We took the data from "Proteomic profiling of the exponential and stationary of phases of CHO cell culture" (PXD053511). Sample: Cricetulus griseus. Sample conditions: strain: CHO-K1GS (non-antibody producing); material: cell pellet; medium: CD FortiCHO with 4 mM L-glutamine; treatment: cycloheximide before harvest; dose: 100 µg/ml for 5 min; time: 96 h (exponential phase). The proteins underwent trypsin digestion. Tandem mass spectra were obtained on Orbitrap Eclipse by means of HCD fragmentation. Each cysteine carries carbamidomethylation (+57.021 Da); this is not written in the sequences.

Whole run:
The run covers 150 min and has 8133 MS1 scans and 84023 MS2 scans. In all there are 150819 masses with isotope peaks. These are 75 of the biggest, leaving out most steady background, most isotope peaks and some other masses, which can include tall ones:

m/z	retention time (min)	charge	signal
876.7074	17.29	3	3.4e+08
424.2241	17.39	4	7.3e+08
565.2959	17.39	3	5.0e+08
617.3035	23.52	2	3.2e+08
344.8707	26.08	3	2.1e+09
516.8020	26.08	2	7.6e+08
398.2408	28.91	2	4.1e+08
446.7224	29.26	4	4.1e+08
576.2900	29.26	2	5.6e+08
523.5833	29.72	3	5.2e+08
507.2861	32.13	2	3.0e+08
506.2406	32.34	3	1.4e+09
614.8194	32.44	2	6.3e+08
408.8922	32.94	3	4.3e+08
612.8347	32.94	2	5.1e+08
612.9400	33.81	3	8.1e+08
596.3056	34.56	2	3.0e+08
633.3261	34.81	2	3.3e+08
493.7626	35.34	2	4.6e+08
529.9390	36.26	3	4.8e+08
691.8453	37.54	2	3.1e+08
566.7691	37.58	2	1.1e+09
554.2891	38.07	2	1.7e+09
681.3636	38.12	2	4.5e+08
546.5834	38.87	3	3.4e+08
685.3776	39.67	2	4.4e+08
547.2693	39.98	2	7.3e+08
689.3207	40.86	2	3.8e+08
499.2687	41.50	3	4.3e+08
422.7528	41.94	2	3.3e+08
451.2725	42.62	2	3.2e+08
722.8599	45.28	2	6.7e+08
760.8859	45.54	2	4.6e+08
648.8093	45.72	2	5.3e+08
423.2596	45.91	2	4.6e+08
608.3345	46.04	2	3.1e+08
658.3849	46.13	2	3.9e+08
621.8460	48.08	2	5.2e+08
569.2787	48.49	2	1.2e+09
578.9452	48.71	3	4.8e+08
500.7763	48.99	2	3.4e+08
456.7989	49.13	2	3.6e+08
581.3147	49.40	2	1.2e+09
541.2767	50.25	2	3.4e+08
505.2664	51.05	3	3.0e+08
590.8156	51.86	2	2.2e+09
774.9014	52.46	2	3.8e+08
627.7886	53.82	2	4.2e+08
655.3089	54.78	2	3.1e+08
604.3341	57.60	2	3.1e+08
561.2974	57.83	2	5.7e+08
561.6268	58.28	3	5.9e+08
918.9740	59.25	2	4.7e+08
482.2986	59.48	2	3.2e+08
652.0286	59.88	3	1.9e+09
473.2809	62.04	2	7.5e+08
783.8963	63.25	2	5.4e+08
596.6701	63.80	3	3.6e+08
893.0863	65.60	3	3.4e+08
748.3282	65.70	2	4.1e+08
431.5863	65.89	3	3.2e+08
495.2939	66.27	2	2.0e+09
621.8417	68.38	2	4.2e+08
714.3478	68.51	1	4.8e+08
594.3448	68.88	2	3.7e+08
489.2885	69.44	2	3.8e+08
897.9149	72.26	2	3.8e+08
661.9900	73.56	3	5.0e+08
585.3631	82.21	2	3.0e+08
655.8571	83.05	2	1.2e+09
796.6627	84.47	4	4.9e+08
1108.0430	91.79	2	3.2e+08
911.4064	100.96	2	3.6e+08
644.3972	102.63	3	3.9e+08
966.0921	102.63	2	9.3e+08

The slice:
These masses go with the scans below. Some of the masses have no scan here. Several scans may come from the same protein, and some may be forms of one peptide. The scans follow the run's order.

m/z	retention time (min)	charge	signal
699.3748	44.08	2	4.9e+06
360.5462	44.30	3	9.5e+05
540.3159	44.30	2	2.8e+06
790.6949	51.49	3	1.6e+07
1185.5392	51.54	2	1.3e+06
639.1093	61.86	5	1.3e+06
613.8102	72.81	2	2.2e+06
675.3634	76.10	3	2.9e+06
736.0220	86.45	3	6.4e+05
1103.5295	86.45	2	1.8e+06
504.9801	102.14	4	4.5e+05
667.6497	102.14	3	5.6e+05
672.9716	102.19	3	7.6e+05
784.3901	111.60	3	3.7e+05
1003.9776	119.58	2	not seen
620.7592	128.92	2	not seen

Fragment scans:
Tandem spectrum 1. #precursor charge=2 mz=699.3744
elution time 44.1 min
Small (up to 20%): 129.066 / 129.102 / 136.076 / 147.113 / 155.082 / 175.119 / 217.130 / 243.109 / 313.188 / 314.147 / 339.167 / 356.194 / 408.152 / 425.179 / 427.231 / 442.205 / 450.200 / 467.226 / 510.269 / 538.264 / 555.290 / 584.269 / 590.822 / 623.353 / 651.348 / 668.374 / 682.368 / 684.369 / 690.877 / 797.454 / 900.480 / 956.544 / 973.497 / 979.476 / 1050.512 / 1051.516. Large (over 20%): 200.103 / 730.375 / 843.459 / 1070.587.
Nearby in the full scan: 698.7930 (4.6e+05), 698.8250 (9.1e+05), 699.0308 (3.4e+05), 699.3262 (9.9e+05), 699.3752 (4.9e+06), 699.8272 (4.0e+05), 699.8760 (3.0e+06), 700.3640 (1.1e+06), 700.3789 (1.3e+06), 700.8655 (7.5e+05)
Fragment assignments: y11 (1070.587) | b3 (200.103) | b6-NH3 (538.264) | y10 (956.544) | b5-NH3 (425.179) | b6 (555.290) | int QNI (356.194) | int AQN (314.147) | int AQNI (427.231) | y12-H2O++ (590.822) | b7-NH3 (651.348) | int QN (243.109) | b5 (442.205) | y1 (175.119) | b7 (668.374) | b2 (129.066)
Proposed peptide: GAAQNIIPASTGAAR 0.85

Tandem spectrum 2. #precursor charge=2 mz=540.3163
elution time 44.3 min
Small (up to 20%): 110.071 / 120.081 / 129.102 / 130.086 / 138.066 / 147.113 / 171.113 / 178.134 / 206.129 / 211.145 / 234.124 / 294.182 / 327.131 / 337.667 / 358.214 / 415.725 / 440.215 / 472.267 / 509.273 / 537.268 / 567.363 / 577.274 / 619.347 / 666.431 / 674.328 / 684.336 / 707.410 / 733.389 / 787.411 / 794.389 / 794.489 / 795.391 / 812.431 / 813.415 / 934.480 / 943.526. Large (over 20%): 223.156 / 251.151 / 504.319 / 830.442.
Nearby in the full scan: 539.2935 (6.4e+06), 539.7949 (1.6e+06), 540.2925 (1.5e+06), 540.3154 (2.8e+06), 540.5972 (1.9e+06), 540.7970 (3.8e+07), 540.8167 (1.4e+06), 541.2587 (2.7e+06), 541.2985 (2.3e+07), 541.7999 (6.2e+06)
Fragment assignments: immonium H (110.071) | y1 (147.113) | y1-H2O (129.102) | y6 (666.431) | y1-NH3 (130.086) | y5 (567.363) | y7 (794.489)
Proposed peptide: DGLQVAHVLK 0.90
Source protein: DNA-directed RNA polymerase (I79_009193, G3HF40)
Probable second peptide in the scan: HLPNDPLFK [z=2] - b2 (251.151) | y2 (294.182) | y4 (504.319) | b5 (577.274) | y5 (619.347) | b6 (674.328) | y6 (733.389) | b7 (787.411) | y7 (830.442) | b8 (934.480) | y8 (943.526)

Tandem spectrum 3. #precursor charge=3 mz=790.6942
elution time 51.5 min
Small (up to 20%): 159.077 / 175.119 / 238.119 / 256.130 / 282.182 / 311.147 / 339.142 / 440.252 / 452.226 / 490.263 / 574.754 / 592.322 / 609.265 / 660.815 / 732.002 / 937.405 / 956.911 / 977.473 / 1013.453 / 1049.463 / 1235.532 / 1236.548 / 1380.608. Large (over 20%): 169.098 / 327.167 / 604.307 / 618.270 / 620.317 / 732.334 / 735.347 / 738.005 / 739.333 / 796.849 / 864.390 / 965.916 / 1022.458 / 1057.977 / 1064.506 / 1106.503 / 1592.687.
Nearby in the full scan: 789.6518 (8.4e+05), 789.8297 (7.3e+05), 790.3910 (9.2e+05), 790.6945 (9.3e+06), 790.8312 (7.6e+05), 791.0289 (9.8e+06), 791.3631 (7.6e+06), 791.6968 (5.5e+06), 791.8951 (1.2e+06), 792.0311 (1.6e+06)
Fragment assignments: y19++ (965.916) | y20++ (1022.458) | y7 (864.390) | y6 (735.347) | y22+++ (738.005) | y21++ (1057.977) | y22++ (1106.503) | y15 (1592.687) | int PA (169.098) | y5 (604.307) | y15++ (796.849) | y9 (1064.506) | b4 (327.167) | y13 (1380.608) | y1 (175.119) | y8 (977.473) | int GSGH (339.142) | y11 (1236.548) | int PAL (282.182) | y4 (490.263) | y18++ (937.405) | b3 (256.130) | b5 (440.252) | b3-H2O (238.119) | y19-H2O++ (956.911) | b2 (159.077) | y20-H2O++ (1013.453) | y21-NH3++ (1049.463)
Proposed peptide: ASPALGSGHPDGSGDSLEMNSLDR 0.99
Source protein: Mitochondrial import receptor subunit TOM70 (A0A8C2L7S6)

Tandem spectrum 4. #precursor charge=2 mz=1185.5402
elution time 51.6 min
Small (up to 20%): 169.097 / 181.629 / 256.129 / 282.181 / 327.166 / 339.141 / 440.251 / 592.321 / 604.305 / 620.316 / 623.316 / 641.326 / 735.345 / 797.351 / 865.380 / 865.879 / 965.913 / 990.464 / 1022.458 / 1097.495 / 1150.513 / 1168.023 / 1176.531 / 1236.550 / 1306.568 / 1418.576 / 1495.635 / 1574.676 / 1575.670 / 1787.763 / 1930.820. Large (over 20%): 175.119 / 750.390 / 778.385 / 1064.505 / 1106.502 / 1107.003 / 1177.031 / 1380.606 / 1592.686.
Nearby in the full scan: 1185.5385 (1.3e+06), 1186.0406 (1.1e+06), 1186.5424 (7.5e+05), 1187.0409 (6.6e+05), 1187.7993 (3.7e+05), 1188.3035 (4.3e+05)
The same neutral mass as scan 3, at another charge and at about the same time. Shared peaks include that scan's y6, y9, y11, y13, y15, y19++, y20++ and y22++.
Fragment assignments: y15 (1592.686) | y22++ isotope (1107.003) | b9 (778.385) | y13 (1380.606) | a9 (750.390) | y9 (1064.505) | precursor-NH3++ (1177.031) | y22++ (1106.502) | y1 (175.119) | y6 (735.345) | precursor-H2O++ (1176.531) | b4 (327.166) | y19++ (965.913) | b11 (990.464) | y16++ isotope (865.879) | b15 (1306.568) | y19 (1930.820) | y20++ (1022.458) | b3 (256.129) | y16++ (865.380) | y11 (1236.550) | y15-NH3 (1575.670) | b8-H2O (623.316) | y14 (1495.635) | int PA (169.097) | y5 (604.305) | y15-H2O (1574.676) | b8 (641.326) | int GSGH (339.141) | int PAL (282.181) | y22-H2O++ (1097.495) | b5 (440.251)
Proposed peptide: ASPALGSGHPDGSGDSLEMNSLDR 0.99
Source protein: Mitochondrial import receptor subunit TOM70 (A0A8C2L7S6)

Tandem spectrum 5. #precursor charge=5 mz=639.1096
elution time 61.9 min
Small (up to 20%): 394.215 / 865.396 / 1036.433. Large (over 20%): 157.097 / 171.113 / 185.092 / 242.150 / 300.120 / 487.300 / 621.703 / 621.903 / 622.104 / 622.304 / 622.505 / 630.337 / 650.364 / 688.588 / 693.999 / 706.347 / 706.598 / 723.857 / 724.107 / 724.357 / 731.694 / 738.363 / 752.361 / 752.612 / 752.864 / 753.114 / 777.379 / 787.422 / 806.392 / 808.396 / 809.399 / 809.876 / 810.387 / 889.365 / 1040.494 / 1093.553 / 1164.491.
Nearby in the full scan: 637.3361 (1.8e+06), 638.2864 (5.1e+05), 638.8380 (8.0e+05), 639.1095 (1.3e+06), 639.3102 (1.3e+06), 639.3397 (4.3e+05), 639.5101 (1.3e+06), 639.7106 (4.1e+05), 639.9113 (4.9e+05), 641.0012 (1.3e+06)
Fragment assignments: y29^5 isotope (621.903) | y29^5 3rd isotope (622.304) | y29^5 2nd isotope (622.104) | y29^5 (621.703) | y6 (650.364) | a2 (157.097) | y19+++ (693.999) | y22+++ (806.392) | y5 (487.300) | y14++ (752.361) | y19++ (1040.494) | y13++ isotope (724.357) | y7 (787.422) | b2 (185.092) | b3 (300.120) | y21+++ (777.379) | y13++ (723.857) | int ALG (242.150) | y15++ (809.876) | y20+++ (731.694) | y7++ (394.215) | y16-NH3++ (865.396)
Proposed peptide: SPDAAAYVSHLPVHQDGSCNGLQHYAALGR 0.90
Source protein: DNA-directed RNA polymerase (I79_009193, G3HF40)

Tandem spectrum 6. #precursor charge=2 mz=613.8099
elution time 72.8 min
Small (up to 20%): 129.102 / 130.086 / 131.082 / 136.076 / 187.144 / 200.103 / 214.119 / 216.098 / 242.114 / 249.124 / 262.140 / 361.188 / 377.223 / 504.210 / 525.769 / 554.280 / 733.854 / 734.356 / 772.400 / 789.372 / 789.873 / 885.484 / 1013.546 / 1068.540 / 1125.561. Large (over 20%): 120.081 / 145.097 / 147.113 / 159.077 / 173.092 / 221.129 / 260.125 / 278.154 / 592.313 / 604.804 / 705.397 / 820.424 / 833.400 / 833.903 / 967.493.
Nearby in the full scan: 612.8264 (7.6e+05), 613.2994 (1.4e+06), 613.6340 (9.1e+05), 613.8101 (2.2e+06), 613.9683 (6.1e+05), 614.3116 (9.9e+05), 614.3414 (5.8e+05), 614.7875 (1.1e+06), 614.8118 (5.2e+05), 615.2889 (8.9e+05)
Fragment assignments: y7 (820.424) | y8 (967.493) | y5 (592.313) | y6 (705.397) | int TF-CO (221.129) | b2 (159.077) | immonium F (120.081) | y1 (147.113) | b3 (260.125) | y2 (278.154) | precursor-H2O++ (604.804) | y1-H2O (129.102) | y9 (1068.540) | y10-H2O++ (554.280) | y9-H2O++ (525.769) | y3 (377.223) | b3-H2O (242.114) | y10 (1125.561) | int TF (249.124) | y1-NH3 (130.086) | b5-H2O (504.210) | a2 (131.082) | int SQ (216.098)
Proposed peptide: TGTFDLSQVMK 0.99
Source protein: DNA-directed RNA polymerase (I79_009193, G3HF40)

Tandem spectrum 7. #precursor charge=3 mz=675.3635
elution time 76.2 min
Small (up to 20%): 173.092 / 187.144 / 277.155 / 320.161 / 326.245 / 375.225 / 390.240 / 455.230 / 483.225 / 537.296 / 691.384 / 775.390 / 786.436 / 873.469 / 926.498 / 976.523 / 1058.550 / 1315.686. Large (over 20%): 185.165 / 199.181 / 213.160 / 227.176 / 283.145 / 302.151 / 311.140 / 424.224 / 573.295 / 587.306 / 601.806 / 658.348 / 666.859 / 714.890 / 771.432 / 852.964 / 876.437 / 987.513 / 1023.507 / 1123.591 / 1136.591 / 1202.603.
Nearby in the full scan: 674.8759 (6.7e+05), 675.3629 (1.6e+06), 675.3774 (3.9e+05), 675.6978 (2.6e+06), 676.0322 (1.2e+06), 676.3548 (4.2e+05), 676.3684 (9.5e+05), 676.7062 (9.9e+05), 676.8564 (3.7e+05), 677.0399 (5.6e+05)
Fragment assignments: y12++ (601.806) | y13++ (658.348) | y14++ (714.890) | y12 (1202.603) | b3-H2O (302.151) | y5 (587.306) | y15++ (771.432) | y16++ (852.964) | y11++ (573.295) | int FY-CO (283.145) | int LL-CO (199.181) | int FY (311.140) | int FYL (424.224) | y9 (987.513) | int LL (227.176) | y17++ (926.498) | int YL (277.155) | y13 (1315.686) | y8 (873.469) | y3 (375.225) | b3 (320.161) | y10 (1058.550) | int YLL (390.240) | y7 (786.436) | a4 (455.230) | b4 (483.225) | b2 (173.092) | b6-H2O (691.384)
Proposed peptide: ATFYLLIGSANSAKPDLDK 0.99
Source protein: Mitochondrial import receptor subunit TOM70 (A0A8C2L7S6)

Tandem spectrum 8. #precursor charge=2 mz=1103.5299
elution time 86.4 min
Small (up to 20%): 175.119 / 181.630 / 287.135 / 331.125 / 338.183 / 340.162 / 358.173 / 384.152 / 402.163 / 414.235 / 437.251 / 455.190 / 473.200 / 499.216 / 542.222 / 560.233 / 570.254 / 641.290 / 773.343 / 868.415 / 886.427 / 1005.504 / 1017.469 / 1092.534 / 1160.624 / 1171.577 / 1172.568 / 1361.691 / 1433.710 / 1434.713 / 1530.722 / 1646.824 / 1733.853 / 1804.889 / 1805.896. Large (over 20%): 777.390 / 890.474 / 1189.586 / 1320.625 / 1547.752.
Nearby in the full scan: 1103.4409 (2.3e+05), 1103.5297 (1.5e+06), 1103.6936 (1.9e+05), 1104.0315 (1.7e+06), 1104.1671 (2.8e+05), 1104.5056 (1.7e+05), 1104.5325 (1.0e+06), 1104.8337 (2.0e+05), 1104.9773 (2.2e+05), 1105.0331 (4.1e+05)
Fragment assignments: y10 (1189.586) | y11 (1320.625) | y7 (890.474) | y6 (777.390) | y13 (1547.752) | b10 (886.427) | y3 (437.251) | y15 (1733.853) | y12 isotope (1434.713) | y12 (1433.710) | b5 (402.163) | b6 (473.200) | b7-H2O (542.222) | y14 (1646.824) | y1 (175.119) | b8-H2O (641.290) | b7 (560.233) | b6-H2O (455.190) | y2 (338.183) | y16 isotope (1805.896) | b10-H2O (868.415) | b4 (331.125) | y9 (1092.534) | b5-H2O (384.152) | b9 (773.343) | b11 (1017.469) | y16 (1804.889) | y10-NH3 (1172.568) | y10-H2O (1171.577) | y13-NH3 (1530.722) | y8 (1005.504) | int SVNL (414.235) | int SAGA (287.135)
Proposed peptide: DSAGAASVNLMPSDLPQDVYR 0.99
Source protein: DNA-directed RNA polymerase (I79_009193, G3HF40)

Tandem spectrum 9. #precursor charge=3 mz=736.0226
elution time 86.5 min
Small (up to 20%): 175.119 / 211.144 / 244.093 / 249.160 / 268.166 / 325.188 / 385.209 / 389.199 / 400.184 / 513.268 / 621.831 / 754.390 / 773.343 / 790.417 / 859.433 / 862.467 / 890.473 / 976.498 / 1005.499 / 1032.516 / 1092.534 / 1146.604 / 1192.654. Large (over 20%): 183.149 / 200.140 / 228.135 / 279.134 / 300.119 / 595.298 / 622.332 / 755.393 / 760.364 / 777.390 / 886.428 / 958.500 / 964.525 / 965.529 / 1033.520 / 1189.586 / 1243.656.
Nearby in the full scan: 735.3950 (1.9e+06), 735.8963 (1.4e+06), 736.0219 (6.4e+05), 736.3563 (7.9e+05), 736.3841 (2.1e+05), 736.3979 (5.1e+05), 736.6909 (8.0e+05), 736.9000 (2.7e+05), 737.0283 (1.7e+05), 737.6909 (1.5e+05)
The same neutral mass as scan 8, at another charge and at about the same time. The peaks in common include that scan's b9, b10, y1, y6, y7, y8, y9 and y10.
Fragment assignments: y10 (1189.586) | y6 (777.390) | y10++ (595.298) | int PSD (300.119) | b10 (886.428) | y6-NH3 (760.364) | y7 (890.473) | y6++ (389.199) | y1 (175.119) | y9 (1092.534) | y8 (1005.499) | b9 (773.343)
Proposed peptide: DSAGAASVNLMPSDLPQDVYR 0.90
Source protein: DNA-directed RNA polymerase (I79_009193, G3HF40)

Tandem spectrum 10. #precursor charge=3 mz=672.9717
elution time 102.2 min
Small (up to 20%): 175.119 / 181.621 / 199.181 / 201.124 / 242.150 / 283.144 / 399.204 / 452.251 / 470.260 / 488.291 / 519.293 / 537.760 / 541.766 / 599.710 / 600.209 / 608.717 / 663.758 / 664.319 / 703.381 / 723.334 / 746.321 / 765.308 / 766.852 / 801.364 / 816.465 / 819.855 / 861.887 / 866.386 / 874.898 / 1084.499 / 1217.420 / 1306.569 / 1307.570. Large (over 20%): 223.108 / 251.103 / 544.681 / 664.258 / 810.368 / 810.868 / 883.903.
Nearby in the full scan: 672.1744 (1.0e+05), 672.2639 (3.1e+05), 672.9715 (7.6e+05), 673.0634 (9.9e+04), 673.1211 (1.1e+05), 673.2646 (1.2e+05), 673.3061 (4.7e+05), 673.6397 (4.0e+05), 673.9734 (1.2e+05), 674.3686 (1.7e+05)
Fragment assignments: a2 (223.108) | y15++ (883.903) | y14++ isotope (810.868) | y14++ (810.368) | b2 (251.103) | y15-H2O++ (874.898) | y4 (488.291) | y13++ (766.852) | y14-H2O++ (801.364) | y6 (703.381) | int IS (201.124) | y7 (816.465) | y9++ (541.766) | y12++ (723.334)
Proposed peptide: SYFSSFTDDIISQPMLK plus a calcium ion in place of two protons (+37.947 Da), site not determined 0.90
Source protein: Mitochondrial import receptor subunit TOM70 (A0A8C2L7S6)

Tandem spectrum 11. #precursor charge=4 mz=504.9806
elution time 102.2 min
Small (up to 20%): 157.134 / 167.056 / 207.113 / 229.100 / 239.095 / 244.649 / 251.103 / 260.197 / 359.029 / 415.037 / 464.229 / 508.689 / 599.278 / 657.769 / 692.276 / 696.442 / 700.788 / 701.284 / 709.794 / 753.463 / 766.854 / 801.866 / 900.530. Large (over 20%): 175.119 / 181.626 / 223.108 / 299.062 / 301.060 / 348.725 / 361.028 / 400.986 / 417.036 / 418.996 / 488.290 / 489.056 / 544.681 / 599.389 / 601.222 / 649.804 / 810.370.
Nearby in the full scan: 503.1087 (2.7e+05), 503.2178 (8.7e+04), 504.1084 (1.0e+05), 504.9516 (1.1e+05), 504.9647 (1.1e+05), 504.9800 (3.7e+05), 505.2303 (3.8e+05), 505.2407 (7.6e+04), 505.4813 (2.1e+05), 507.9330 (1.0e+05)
Fragment assignments: a2 (223.108) | y4 (488.290) | y11++ (649.804) | y14++ (810.370) | y2 (260.197) | b2 (251.103) | y4++ (244.649) | y10++ (599.278) | y13++ (766.854)
Proposed peptide: SYFSSFTDDIISQPMLK + a calcium ion in place of two protons (+37.947 Da) (site open) 0.40
Source protein: Mitochondrial import receptor subunit TOM70 (A0A8C2L7S6), if the peptide is right

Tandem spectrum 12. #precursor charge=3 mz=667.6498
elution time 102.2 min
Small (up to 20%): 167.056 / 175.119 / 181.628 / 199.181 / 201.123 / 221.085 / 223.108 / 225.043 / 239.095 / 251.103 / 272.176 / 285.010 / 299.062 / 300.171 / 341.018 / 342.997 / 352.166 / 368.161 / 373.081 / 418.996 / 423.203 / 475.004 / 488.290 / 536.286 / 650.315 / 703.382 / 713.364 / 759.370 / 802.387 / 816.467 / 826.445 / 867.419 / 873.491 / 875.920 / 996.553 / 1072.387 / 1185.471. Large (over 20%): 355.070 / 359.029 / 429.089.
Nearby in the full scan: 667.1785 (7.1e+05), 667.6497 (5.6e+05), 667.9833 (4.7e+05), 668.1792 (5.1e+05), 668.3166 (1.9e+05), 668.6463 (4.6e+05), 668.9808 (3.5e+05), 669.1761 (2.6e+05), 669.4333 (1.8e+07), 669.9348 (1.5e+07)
Fragment assignments: a2 (223.108) | y15++ (875.920) | y6 (703.382) | y14++ (802.387) | y4 (488.290) | b9 (1072.387) | b2 (251.103) | y7 (816.467) | b10 (1185.471)
Proposed peptide: SYFSSFTDDIISQPMLK plus a sodium ion in place of a proton (+21.982 Da), site not determined 0.40
Source protein: Mitochondrial import receptor subunit TOM70 (A0A8C2L7S6), if the peptide is right

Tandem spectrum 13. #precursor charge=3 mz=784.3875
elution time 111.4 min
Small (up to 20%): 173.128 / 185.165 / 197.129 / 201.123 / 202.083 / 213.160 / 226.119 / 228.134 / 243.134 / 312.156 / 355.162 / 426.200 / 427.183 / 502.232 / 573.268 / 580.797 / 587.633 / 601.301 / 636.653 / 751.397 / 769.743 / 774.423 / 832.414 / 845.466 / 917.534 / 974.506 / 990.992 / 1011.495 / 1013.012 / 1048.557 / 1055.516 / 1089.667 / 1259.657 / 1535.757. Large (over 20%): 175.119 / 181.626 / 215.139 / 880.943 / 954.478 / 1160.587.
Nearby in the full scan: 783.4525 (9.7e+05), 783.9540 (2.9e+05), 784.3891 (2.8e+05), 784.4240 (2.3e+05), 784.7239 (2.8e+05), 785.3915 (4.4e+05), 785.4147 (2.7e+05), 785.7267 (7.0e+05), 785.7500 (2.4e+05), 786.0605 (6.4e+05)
Fragment assignments: y14++ (880.943) | y9 (1160.587) | a2 (215.139) | y1 (175.119) | y15++ (954.478) | y8 (974.506) | int PQ (226.119) | y7 (845.466) | b5-H2O (573.268) | int LV (213.160) | b2 (243.134) | y10 (1259.657) | int LV-CO (185.165) | b3-H2O (312.156) | int SN (202.083) | int LS-CO (173.128) | int PQE (355.162) | int LS (201.123) | y9++ (580.797) | y6 (774.423) | y16++ (1011.495) | b4-NH3 (427.183) | int FPQE (502.232) | b4-H2O (426.200) | int PQEFV (601.301) | y13++ (832.414) | y12 (1535.757)
Proposed peptide: ELSNFPQEFVWEASHYLVR 0.99
Source protein: DNA-directed RNA polymerase (I79_009193, G3HF40)

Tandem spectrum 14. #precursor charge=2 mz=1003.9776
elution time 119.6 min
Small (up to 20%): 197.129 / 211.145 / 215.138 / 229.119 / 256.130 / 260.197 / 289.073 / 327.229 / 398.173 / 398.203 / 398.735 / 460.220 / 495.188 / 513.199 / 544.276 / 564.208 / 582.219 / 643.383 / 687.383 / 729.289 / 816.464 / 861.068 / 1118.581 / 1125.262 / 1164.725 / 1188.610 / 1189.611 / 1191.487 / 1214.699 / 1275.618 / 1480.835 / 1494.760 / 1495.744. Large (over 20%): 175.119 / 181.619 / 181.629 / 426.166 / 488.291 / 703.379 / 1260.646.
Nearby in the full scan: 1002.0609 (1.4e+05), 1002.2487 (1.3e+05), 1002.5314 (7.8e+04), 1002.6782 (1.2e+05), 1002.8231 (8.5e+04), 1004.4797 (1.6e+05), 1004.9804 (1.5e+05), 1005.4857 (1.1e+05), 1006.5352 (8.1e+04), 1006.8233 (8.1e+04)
Fragment assignments: y4 (488.291) | y11 (1260.646) | y6 (703.379) | b3 (426.166) | y7 (816.464) | b4-H2O (495.188) | b5-H2O (582.219) | y13 (1494.760) | b6-H2O (729.289) | a3 (398.173) | b10 (1191.487) | b4 (513.199) | y2 (260.197)
Proposed peptide: (+27.99)-SYFSSFTDDIISQPMLK 0.20; S(+27.99)YFSSFTDDIISQPMLK 0.10; SYFS(+27.99)SFTDDIISQPMLK 0.05
Too few site-determining ions to place the modification firmly.
Source protein: Mitochondrial import receptor subunit TOM70 (A0A8C2L7S6), if the peptide is right

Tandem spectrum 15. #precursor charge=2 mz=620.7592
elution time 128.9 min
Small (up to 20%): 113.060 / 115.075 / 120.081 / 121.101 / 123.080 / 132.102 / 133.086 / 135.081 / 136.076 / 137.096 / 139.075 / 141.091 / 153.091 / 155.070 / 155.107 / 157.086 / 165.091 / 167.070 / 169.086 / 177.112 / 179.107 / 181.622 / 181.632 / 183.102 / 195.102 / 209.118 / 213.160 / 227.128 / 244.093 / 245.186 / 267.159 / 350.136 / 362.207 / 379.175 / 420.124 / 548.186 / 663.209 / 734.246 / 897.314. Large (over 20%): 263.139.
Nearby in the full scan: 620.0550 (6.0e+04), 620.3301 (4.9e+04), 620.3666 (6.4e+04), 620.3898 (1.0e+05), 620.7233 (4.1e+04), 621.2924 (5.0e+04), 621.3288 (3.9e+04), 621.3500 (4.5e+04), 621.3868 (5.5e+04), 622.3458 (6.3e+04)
Fragment assignments: nothing assigned
Proposed peptide: unassigned

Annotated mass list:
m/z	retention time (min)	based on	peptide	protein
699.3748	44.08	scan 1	GAAQNIIPASTGAAR	-
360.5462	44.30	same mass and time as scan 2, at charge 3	DGLQVAHVLK	DNA-directed RNA polymerase (G3HF40)
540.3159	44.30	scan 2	DGLQVAHVLK	DNA-directed RNA polymerase (G3HF40)
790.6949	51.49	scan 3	ASPALGSGHPDGSGDSLEMNSLDR	Mitochondrial import receptor subunit TOM70 (A0A8C2L7S6)
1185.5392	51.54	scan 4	ASPALGSGHPDGSGDSLEMNSLDR	Mitochondrial import receptor subunit TOM70 (A0A8C2L7S6)
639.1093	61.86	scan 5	SPDAAAYVSHLPVHQDGSCNGLQHYAALGR	DNA-directed RNA polymerase (G3HF40)
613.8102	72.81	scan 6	TGTFDLSQVMK	DNA-directed RNA polymerase (G3HF40)
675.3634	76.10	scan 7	ATFYLLIGSANSAKPDLDK	Mitochondrial import receptor subunit TOM70 (A0A8C2L7S6)
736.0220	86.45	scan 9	DSAGAASVNLMPSDLPQDVYR	DNA-directed RNA polymerase (G3HF40)
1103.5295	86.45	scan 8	DSAGAASVNLMPSDLPQDVYR	DNA-directed RNA polymerase (G3HF40)
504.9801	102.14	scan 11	SYFSSFTDDIISQPMLK, carrying a calcium ion in place of two protons (+37.947 Da) at an undetermined site (only a guess)	Mitochondrial import receptor subunit TOM70 (A0A8C2L7S6), if the peptide is right
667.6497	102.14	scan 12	SYFSSFTDDIISQPMLK with a sodium ion in place of a proton (+21.982 Da) (unlocalised) (only a guess)	Mitochondrial import receptor subunit TOM70 (A0A8C2L7S6), if the peptide is right
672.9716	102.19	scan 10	SYFSSFTDDIISQPMLK with a calcium ion in place of two protons (+37.947 Da) (unlocalised)	Mitochondrial import receptor subunit TOM70 (A0A8C2L7S6)
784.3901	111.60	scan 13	ELSNFPQEFVWEASHYLVR	DNA-directed RNA polymerase (G3HF40)
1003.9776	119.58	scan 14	(+27.99)-SYFSSFTDDIISQPMLK (only a guess)	Mitochondrial import receptor subunit TOM70 (A0A8C2L7S6), if the peptide is right
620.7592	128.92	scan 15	unlabelled	-

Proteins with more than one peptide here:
- Scans 2, 5, 6, 8, 9 and 13: 5 peptides of DNA-directed RNA polymerase (I79_009193, G3HF40). These scans cover residues 875-925, 941-950, 984-1002 and 1216-1226 of its 1232 residues.
- Scans 3, 4, 7 and 10: 3 peptides of Mitochondrial import receptor subunit TOM70 (A0A8C2L7S6). These scans cover residues 95-118, 264-280 and 341-359 of its 624 residues. Scans 11, 12 and 14 may belong here too.